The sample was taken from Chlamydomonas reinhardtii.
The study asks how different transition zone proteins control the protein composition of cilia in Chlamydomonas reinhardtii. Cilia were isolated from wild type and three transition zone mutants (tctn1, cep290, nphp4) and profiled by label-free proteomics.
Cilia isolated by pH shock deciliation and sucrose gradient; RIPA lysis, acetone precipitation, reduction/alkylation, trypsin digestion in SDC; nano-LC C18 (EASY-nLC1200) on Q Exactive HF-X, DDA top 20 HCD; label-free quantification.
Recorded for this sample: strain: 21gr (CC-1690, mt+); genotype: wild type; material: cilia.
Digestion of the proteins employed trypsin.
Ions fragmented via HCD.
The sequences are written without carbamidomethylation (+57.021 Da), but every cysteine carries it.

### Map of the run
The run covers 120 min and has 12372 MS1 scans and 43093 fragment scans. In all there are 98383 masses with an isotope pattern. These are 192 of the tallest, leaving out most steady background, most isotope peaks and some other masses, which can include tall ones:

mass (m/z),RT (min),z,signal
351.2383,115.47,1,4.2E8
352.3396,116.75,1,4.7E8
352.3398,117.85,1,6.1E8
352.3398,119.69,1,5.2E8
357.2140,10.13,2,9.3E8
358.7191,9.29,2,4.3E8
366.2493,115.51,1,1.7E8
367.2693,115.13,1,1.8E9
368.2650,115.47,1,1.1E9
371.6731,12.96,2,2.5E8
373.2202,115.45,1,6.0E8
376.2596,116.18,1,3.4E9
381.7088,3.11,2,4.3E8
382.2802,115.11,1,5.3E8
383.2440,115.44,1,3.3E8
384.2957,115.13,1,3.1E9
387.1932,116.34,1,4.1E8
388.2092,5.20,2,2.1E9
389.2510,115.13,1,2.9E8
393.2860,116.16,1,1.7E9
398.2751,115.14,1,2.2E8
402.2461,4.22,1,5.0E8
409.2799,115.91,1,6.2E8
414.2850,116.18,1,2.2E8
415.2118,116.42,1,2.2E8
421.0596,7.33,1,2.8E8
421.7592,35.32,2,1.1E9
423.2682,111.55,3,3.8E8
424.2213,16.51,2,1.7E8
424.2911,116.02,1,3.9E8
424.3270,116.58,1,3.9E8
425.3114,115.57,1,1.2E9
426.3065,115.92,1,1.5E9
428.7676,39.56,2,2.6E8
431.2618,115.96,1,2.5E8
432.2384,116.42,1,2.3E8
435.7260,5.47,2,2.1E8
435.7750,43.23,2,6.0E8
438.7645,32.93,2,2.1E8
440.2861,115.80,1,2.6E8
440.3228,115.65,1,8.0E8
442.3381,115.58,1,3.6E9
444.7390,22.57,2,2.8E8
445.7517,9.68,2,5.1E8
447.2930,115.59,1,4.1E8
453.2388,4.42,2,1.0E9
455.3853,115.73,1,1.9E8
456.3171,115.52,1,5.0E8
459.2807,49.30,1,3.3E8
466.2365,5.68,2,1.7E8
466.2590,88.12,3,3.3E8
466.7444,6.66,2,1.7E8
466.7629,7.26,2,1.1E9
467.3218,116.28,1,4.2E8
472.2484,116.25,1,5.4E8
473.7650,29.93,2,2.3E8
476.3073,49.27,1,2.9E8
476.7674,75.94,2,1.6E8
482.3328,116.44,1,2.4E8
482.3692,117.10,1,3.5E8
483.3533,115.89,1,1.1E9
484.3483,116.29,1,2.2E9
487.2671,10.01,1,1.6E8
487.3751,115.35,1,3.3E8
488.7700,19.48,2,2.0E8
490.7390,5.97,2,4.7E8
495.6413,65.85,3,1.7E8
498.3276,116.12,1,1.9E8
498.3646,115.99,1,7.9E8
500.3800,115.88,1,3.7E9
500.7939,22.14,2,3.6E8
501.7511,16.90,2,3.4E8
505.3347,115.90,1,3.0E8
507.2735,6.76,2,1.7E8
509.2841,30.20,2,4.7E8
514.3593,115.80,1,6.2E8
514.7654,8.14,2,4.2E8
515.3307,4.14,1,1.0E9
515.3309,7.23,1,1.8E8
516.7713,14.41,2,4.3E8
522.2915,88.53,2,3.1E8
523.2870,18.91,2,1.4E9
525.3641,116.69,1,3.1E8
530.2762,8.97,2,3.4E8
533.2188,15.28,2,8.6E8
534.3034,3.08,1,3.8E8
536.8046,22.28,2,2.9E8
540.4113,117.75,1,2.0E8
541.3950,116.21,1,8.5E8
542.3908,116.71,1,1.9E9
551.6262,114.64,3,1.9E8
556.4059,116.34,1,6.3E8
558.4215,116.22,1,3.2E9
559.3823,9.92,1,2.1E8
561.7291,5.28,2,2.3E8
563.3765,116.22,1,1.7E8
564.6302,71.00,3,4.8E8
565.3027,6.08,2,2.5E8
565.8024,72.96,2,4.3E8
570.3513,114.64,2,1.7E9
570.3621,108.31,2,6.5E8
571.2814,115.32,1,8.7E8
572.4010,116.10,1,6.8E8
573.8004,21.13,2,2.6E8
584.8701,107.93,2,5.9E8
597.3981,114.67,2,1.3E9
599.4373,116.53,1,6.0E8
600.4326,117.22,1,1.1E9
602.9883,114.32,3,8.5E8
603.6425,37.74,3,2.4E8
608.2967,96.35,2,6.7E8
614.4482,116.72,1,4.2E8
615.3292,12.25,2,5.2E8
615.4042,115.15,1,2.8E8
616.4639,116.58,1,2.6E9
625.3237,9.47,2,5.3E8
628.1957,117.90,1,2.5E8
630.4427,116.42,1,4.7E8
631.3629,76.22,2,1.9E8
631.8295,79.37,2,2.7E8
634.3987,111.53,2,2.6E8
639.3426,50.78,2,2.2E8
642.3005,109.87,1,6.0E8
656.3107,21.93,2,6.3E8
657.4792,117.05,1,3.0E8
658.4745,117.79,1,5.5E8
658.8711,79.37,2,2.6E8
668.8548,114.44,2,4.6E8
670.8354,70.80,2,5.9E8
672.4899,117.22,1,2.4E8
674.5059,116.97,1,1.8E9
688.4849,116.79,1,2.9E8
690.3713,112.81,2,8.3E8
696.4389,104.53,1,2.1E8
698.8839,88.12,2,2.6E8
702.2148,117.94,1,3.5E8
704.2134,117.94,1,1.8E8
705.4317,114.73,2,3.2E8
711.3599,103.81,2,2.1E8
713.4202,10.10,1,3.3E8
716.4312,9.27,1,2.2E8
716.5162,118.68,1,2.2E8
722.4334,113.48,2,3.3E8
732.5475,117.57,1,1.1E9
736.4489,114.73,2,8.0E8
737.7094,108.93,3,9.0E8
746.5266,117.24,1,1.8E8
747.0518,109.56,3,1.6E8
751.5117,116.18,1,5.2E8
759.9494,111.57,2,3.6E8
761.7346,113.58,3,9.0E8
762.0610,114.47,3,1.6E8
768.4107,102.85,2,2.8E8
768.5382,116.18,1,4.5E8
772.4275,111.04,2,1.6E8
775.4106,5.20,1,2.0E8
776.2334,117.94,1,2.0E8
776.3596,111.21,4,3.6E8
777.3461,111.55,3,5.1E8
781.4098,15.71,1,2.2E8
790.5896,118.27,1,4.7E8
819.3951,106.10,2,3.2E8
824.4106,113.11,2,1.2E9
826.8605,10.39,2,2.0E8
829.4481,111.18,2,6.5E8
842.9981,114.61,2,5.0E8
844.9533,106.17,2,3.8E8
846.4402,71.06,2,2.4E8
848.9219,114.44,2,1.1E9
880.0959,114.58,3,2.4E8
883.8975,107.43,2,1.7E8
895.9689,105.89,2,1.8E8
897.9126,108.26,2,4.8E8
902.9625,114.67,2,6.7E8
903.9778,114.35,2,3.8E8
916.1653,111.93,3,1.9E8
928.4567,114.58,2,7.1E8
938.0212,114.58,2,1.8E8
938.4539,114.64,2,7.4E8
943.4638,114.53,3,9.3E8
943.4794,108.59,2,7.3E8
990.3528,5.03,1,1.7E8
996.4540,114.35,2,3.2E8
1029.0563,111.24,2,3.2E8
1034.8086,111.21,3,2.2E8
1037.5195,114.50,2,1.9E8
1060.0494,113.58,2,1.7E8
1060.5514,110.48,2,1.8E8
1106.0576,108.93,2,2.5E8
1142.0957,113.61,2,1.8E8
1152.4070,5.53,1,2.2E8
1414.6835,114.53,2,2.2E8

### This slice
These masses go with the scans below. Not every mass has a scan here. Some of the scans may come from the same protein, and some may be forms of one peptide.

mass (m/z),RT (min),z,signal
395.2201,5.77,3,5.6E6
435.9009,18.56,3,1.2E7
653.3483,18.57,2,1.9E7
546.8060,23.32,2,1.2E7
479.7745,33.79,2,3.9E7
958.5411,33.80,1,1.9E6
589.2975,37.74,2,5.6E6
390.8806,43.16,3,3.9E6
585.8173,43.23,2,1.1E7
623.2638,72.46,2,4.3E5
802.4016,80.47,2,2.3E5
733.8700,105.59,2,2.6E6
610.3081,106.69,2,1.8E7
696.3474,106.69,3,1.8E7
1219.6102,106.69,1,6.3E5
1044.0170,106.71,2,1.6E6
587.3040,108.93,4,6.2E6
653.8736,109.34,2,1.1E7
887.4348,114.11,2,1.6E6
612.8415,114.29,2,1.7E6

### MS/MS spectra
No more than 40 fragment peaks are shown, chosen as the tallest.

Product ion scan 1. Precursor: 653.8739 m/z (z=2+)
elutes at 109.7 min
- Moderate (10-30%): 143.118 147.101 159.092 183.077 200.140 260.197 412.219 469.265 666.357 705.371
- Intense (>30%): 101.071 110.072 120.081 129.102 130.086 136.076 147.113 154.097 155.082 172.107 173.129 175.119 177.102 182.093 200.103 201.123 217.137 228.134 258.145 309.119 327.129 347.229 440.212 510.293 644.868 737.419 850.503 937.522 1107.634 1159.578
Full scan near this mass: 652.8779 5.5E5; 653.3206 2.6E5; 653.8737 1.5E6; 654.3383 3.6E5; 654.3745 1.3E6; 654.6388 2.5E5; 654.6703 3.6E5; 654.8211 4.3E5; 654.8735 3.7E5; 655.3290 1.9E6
Fragment annotation: 258.15 SGL internal, 129.10 y1-H2O, 173.13 SL-CO internal, 327.13 b4-NH3, 172.11 a2, 101.07 a1, 147.11 y1, 737.42 y6, 201.12 SL internal, 347.23 y3, 850.50 y7, 510.29 y4, 1107.63 y10, 200.10 b2, 182.09 b2-H2O, 644.87 p-H2O^2+, 136.08 imm. Y, 228.13 IN internal, 130.09 y1-NH3, 440.21 b5-NH3, 183.08 b2-NH3, 666.36 b7-H2O, 200.14 IN-CO internal, 260.20 y2
Likeliest peptide: QASGLINIYSLK
Chance of being right: 99%

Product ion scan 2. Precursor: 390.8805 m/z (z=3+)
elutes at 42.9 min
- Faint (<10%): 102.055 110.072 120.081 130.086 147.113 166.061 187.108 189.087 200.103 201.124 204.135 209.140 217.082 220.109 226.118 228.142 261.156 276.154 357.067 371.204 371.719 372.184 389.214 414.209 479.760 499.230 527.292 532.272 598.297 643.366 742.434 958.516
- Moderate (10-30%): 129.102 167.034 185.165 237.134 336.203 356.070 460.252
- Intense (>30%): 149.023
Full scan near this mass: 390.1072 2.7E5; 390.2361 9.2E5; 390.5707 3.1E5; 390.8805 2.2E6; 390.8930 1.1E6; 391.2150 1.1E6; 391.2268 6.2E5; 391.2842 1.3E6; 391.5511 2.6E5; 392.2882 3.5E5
Fragment annotation: 237.13 b2, 129.10 y1-H2O, 336.20 b3, 460.25 y4, 261.16 y2, 147.11 y1, 598.30 b5, 372.18 y3-NH3, 120.08 imm. F, 110.07 imm. H, 130.09 y1-NH3, 371.20 y3-H2O, 499.23 HVFD internal, 209.14 a2, 389.21 y3
Likeliest peptide: VHVFDLAQNK
Chance of being right: 99%

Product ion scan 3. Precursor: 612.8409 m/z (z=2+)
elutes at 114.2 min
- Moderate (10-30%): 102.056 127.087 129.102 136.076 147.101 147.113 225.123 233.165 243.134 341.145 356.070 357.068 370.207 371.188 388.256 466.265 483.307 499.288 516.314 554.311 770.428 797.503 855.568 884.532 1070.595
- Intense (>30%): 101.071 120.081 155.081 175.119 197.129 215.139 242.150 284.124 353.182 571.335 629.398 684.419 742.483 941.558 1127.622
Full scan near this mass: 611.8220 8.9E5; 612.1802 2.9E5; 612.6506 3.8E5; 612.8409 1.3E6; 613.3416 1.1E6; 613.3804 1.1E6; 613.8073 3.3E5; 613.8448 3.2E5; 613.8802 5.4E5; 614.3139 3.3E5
Fragment annotation: 571.34 y4, 155.08 b2, 1127.62 y10, 941.56 y8, 284.12 b3, 684.42 y5, 175.12 y1, 797.50 y6, 1070.60 y9, 127.09 a2, 884.53 y7, 341.15 b4, 554.31 y4-NH3, 102.06 imm. E
Likeliest peptide: PGEGSLLPLWR
Chance of being right: 99%

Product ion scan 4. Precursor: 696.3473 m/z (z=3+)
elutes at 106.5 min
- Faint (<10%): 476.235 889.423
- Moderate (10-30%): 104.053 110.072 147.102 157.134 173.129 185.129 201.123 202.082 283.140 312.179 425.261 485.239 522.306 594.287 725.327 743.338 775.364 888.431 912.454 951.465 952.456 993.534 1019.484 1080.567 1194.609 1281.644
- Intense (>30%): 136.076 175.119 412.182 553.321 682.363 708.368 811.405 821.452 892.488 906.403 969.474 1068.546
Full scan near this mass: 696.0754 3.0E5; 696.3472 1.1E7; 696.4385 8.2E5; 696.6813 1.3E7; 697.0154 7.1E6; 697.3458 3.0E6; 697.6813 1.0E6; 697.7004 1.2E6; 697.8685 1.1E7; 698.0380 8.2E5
Fragment annotation: 969.47 y9, 136.08 imm. Y, 553.32 y5, 682.36 y6, 175.12 y1, 412.18 PGQE internal, 906.40 b8, 1068.55 y10, 811.41 y7, 743.34 b7, 283.14 PGQ internal, 104.05 imm. M, 1019.48 b9, 912.45 y8, 185.13 AI internal, 312.18 y2, 951.47 y9-H2O, 952.46 y9-NH3, 157.13 AI-CO internal, 485.24 y9^2+, 201.12 SI internal, 425.26 y3, 110.07 imm. H, 725.33 b7-H2O, 173.13 SI-CO internal, 476.24 y9-H2O^2+
Likeliest peptide: MPGQESIYLVGTEEGAIHR
Chance of being right: 99%

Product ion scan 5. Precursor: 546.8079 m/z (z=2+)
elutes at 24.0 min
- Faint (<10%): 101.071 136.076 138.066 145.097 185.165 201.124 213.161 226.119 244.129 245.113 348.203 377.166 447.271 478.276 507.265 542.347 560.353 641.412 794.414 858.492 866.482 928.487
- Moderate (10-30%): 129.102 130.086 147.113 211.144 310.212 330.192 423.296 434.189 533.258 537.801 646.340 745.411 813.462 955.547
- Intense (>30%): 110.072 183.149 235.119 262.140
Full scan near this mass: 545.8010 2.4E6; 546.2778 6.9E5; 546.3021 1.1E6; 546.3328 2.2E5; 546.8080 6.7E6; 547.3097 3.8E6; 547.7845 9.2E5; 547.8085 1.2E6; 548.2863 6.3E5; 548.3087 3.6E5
Fragment annotation: 110.07 imm. H, 262.14 y2, 183.15 PI-CO internal, 235.12 b2, 330.19 b3-H2O, 211.14 PI internal, 745.41 y7, 537.80 p-H2O^2+, 129.10 y1-H2O, 955.55 y9, 147.11 y1, 310.21 PIV internal, 646.34 y6, 434.19 y4, 533.26 y5, 813.46 b8-H2O, 130.09 y1-NH3, 423.30 PIVL internal, 858.49 y8, 213.16 IV internal, 928.49 b9-H2O, 245.11 y2-NH3, 185.17 IV-CO internal, 542.35 b5-H2O, 377.17 y3, 478.28 y9^2+, 560.35 b5, 348.20 b3, 447.27 b4, 641.41 b6-H2O, 244.13 y2-H2O
Likeliest peptide: HPIVLVGDDK
Chance of being right: 99%

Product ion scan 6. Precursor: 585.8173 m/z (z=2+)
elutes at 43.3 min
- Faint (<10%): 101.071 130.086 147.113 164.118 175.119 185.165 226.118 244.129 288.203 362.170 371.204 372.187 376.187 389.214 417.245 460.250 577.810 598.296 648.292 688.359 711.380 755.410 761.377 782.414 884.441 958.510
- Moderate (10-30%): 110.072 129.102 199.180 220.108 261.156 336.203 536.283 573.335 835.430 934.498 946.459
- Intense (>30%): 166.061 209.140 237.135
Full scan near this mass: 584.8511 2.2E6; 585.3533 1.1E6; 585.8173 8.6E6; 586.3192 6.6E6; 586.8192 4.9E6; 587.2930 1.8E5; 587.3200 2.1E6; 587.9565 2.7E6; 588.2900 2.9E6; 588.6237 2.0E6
Same neutral mass as scan 2, at another charge and at about the same time. Recurring here: scan 2's b2, b3, b5, y1, y2, y3 and y4.
Fragment annotation: 237.14 b2, 209.14 a2, 110.07 imm. H, 336.20 b3, 934.50 y8, 129.10 y1-H2O, 835.43 y7, 261.16 y2, 536.28 y9^2+, 573.34 y5, 460.25 y4, 372.19 y3-NH3, 362.17 VFD internal, 389.21 y3, 147.11 y1, 371.20 y3-H2O, 598.30 b5, 688.36 y6, 711.38 b6, 376.19 FDL internal, 101.07 imm. Q, 130.09 y1-NH3, 782.41 b7, 244.13 y2-NH3
Likeliest peptide: VHVFDLAQNK
Chance of being right: 99%

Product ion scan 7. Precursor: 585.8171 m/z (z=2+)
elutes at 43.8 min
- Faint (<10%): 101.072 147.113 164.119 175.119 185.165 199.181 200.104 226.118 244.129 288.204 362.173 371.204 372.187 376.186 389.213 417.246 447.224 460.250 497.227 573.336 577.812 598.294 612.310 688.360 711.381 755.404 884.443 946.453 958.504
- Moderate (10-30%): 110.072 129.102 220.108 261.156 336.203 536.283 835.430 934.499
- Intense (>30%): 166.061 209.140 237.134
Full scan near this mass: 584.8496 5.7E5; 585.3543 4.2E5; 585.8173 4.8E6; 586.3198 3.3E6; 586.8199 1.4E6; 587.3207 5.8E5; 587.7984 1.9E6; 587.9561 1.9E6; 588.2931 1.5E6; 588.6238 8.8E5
The same neutral mass as scan 2, in a different charge state. Shared peaks include scan 2's b2, b3, b5, y1, y2, y3 and y4.
Fragment annotation: 237.13 b2, 209.14 a2, 110.07 imm. H, 336.20 b3, 835.43 y7, 934.50 y8, 129.10 y1-H2O, 261.16 y2, 536.28 y9^2+, 573.34 y5, 372.19 y3-NH3, 460.25 y4, 147.11 y1, 371.20 y3-H2O, 362.17 VFD internal, 389.21 y3, 244.13 y2-NH3, 688.36 y6, 376.19 FDL internal, 101.07 imm. Q, 598.29 b5, 200.10 AQ internal, 711.38 b6, 447.22 FDLA internal
Likeliest peptide: VHVFDLAQNK
Chance of being right: 99%

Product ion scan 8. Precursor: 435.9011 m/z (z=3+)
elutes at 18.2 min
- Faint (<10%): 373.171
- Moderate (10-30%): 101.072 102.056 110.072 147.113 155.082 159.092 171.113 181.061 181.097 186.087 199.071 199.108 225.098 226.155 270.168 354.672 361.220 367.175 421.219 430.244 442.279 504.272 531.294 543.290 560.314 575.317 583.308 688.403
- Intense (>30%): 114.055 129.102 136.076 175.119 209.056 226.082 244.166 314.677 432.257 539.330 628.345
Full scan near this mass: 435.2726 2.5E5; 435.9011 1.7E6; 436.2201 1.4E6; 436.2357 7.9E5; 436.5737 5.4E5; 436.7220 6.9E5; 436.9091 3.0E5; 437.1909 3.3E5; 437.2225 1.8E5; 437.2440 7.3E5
Fragment annotation: 136.08 imm. Y, 114.06 b2-NH3^2+, 175.12 y1, 432.26 y4, 560.31 y5, 583.31 b5, 361.22 y3, 102.06 imm. E, 543.29 y5-NH3, 101.07 imm. Q, 373.17 b3
Likeliest peptide: KDEPIYQASVR
Chance of being right: 99%

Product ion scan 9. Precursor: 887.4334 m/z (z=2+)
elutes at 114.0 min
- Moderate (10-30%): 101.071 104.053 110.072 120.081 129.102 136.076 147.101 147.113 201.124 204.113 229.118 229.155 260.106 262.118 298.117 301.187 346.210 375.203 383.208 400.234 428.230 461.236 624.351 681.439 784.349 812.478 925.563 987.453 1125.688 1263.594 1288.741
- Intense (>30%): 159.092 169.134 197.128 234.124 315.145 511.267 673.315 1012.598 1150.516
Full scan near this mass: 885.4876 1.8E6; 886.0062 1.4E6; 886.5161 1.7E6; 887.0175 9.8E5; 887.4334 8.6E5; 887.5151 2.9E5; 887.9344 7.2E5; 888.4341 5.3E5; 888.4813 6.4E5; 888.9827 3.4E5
Fragment annotation: 673.32 y6, 159.09 imm. W, 169.13 a2, 315.15 WQ internal, 511.27 b4, 197.13 b2, 1150.52 y9, 383.21 b3, 987.45 y8, 784.35 y7-NH3, 624.35 b5, 129.10 y1-H2O, 461.24 y4, 147.11 y1, 136.08 imm. Y, 346.21 y3, 101.07 imm. Q, 1263.59 y10, 428.23 WQI internal
Likeliest peptide: PVWQIYWQPDDAQK
Chance of being right: 99%

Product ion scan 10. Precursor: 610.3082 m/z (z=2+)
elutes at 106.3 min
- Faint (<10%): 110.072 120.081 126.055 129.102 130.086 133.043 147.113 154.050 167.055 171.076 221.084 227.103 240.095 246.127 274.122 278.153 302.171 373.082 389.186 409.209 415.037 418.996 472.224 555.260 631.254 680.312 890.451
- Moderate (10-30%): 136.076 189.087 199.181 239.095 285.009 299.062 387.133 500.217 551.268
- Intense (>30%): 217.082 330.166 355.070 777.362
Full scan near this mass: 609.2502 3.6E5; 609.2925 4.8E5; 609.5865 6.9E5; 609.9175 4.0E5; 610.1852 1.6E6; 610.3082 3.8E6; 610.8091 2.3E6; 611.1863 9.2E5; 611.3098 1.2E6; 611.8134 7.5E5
Fragment annotation: 217.08 b2, 777.36 y6, 330.17 b3, 189.09 a2, 387.13 PEC internal, 500.22 IPEC internal, 551.27 y4, 389.19 y6^2+, 130.09 y1-NH3, 890.45 y7, 227.10 PE internal, 147.11 y1, 129.10 y1-H2O, 274.12 CL internal, 246.13 CL-CO internal, 302.17 a3, 631.25 PECLM internal, 278.15 y2, 133.04 imm. C(cam), 680.31 y5
Likeliest peptide: SELIPECLMK
Chance of being right: 99%

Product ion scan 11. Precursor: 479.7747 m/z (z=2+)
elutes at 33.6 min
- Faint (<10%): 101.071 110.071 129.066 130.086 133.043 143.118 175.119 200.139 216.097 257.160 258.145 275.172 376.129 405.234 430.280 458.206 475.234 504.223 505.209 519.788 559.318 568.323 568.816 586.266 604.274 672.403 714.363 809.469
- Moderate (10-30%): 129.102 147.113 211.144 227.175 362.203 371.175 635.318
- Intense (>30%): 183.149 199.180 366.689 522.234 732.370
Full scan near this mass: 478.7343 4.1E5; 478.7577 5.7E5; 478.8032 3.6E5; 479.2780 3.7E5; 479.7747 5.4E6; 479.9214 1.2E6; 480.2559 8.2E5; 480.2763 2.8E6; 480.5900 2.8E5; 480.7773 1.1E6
Fragment annotation: 199.18 a2, 732.37 y6, 366.69 y6^2+, 522.23 y4, 183.15 LP-CO internal, 635.32 y5, 129.10 y1-H2O, 227.18 b2, 371.18 PLC internal, 211.14 LP internal, 362.20 y3, 147.11 y1, 101.07 imm. Q, 458.21 PLCS internal, 586.27 PLCSQ internal, 376.13 CSQ internal, 258.15 y2-NH3, 130.09 y1-NH3, 275.17 y2, 505.21 y4-NH3, 216.10 SQ internal, 133.04 imm. C(cam), 714.36 y6-H2O, 257.16 y2-H2O, 504.22 y4-H2O
Likeliest peptide: LLPLCSQK
Chance of being right: 99%

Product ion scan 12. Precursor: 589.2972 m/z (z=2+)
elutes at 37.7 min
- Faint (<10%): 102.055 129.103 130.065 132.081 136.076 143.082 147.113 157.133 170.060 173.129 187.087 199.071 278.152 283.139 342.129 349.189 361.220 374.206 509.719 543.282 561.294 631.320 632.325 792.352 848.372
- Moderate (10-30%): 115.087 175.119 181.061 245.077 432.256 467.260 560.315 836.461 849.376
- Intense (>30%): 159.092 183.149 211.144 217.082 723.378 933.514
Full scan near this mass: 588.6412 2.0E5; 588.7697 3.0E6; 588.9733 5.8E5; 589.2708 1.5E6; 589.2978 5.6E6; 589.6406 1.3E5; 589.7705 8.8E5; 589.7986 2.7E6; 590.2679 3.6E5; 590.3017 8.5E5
Relative to scan 8, this peptide measures about 128.10 Da lighter. The peaks in common include scan 8's y1, y3, y4 and y5. Moved by the same mass: scan 8's b3 to 245.08 (b2 here).
Fragment annotation: 723.38 y6, 183.15 PI-CO internal, 217.08 a2, 211.14 PI internal, 933.51 y8, 560.32 y5, 836.46 y7, 467.26 y8^2+, 245.08 b2, 432.26 y4, 175.12 y1, 342.13 b3, 361.22 y3, 136.08 imm. Y, 102.06 imm. E, 374.21 PIY internal, 543.28 y5-NH3
Likeliest peptide: DEPIYQASVR
Chance of being right: 99%

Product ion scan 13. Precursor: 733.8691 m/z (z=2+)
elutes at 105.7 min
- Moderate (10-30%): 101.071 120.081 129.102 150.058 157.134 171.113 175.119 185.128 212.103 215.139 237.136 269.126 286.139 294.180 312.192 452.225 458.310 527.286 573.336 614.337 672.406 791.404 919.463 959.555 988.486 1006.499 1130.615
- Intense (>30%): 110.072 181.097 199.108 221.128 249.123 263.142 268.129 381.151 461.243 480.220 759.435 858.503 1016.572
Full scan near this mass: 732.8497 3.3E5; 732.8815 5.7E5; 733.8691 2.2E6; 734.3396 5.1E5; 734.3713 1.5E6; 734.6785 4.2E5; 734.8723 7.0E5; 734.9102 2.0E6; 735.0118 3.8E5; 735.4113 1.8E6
Fragment annotation: 480.22 b4, 381.15 b3, 263.14 y2, 268.13 SPT-H2O internal, 110.07 imm. H, 461.24 y4, 919.46 b8, 150.06 y1, 294.18 PTL-H2O internal, 101.07 imm. Q, 286.14 SPT internal, 1006.50 b9, 988.49 b9-H2O, 791.40 b7, 452.23 a4, 527.29 PTLQS internal, 312.19 PTL internal
Likeliest peptide: NEHVPTLQSPTLM
Chance of being right: 99%

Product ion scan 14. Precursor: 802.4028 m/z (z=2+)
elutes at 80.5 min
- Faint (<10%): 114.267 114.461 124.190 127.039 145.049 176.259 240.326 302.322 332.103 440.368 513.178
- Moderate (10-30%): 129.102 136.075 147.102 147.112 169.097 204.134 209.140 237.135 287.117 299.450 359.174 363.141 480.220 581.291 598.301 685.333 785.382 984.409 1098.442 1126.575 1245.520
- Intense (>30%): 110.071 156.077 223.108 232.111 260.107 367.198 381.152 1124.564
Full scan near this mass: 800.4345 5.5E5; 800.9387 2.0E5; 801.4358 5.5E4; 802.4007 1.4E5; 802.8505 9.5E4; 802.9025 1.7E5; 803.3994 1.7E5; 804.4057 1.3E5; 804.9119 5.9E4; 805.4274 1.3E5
Relative to scan 13, this peptide measures about 137.07 Da heavier. The peaks in common include scan 13's b3 and b4. Shifted by that mass: that scan's y1 to 287.12 (y2 here), y4 to 598.30 (y5 here).
Fragment annotation: 381.15 b3, 156.08 y1, 110.07 imm. H, 363.14 b3-H2O, 480.22 b4, 598.30 y5, 287.12 y2, 685.33 y6
Likeliest peptide: NEHVPTLQSPTLMH
Chance of being right: 90%

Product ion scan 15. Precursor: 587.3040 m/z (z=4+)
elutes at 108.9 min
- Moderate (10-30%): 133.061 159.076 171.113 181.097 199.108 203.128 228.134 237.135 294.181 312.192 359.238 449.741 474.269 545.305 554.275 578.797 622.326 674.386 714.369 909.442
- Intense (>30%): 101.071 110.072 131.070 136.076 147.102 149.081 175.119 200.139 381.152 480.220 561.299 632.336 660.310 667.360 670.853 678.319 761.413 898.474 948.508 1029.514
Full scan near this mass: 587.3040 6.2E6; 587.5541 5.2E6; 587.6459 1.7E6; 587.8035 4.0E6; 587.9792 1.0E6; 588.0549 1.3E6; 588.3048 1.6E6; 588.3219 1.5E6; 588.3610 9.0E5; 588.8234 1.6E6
Relative to scan 14, this peptide measures about 742.40 Da heavier. The peaks in common include scan 14's b3 and b4. Moved by the same mass: scan 14's y1 to 898.47 (y8 here), y2 to 1029.51 (y9 here).
Fragment annotation: 110.07 imm. H, 480.22 b4, 175.12 y1, 761.41 y7, 898.47 y8, 381.15 b3, 670.85 y12^2+, 561.30 y5, 678.32 b6, 1029.51 y9, 660.31 b6-H2O, 101.07 imm. Q, 674.39 y6, 714.37 y13^2+, 237.14 HV internal, 181.10 PT-H2O internal, 449.74 y8^2+, 294.18 PTL-H2O internal, 159.08 GT internal, 199.11 PT internal, 171.11 LG internal, 312.19 PTL internal, 622.33 y11^2+
Likeliest peptide: NEHVPTLQSPTLMHSLGTLDR
Chance of being right: 99%

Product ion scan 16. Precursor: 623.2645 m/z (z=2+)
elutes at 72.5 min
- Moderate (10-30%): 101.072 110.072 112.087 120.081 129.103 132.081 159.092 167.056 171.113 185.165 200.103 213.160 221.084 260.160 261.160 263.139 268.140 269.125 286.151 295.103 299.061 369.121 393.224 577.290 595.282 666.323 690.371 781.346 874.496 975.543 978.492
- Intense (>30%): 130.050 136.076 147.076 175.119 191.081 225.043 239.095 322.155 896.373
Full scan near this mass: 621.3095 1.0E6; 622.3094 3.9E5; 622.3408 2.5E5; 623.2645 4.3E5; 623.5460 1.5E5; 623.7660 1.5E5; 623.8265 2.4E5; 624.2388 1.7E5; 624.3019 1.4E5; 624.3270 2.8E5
Fragment annotation: 136.08 imm. Y, 896.37 y8, 175.12 y1, 322.16 a2, 666.32 y6, 159.09 imm. W, 781.35 y7, 120.08 imm. F, 393.22 y3, 595.28 y5, 112.09 imm. R-NH3
Likeliest peptide: YWDDASDAFR
Chance of being right: 99%

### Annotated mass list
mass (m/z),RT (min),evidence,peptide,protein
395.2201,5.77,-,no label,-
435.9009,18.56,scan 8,KDEPIYQASVR,ODA9
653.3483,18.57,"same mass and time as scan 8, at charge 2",KDEPIYQASVR,ODA9
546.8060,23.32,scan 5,HPIVLVGDDK,ODA9
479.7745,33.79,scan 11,LLPLCSQK,ODA9
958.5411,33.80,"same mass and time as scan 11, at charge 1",LLPLCSQK,ODA9
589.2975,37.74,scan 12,DEPIYQASVR,ODA9
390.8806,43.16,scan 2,VHVFDLAQNK,ODA9
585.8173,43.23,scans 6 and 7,VHVFDLAQNK,ODA9
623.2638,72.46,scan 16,YWDDASDAFR,ODA9
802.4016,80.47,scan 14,NEHVPTLQSPTLMH,ODA9
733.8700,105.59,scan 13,NEHVPTLQSPTLM,ODA9
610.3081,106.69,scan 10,SELIPECLMK,ODA9
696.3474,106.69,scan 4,MPGQESIYLVGTEEGAIHR,ODA9
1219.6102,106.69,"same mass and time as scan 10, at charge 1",SELIPECLMK,ODA9
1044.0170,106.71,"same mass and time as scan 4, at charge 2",MPGQESIYLVGTEEGAIHR,ODA9
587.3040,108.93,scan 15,NEHVPTLQSPTLMHSLGTLDR,ODA9
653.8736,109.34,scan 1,QASGLINIYSLK,ODA9
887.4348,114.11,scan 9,PVWQIYWQPDDAQK,ODA9
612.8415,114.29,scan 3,PGEGSLLPLWR,ODA9

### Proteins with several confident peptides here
- Scans 1, 2, 3, 4, 5, 6, 7, 8, 9, 10, 11, 12, 13, 14, 15 and 16: 14 peptides of Dynein, 78 kDa intermediate chain, flagellar outer arm (ODA9, Q39578). These scans cover residues 245-265, 281-301, 337-348, 394-404, 411-424, 445-454, 485-503, 589-606 and 622-631 of its 683 residues.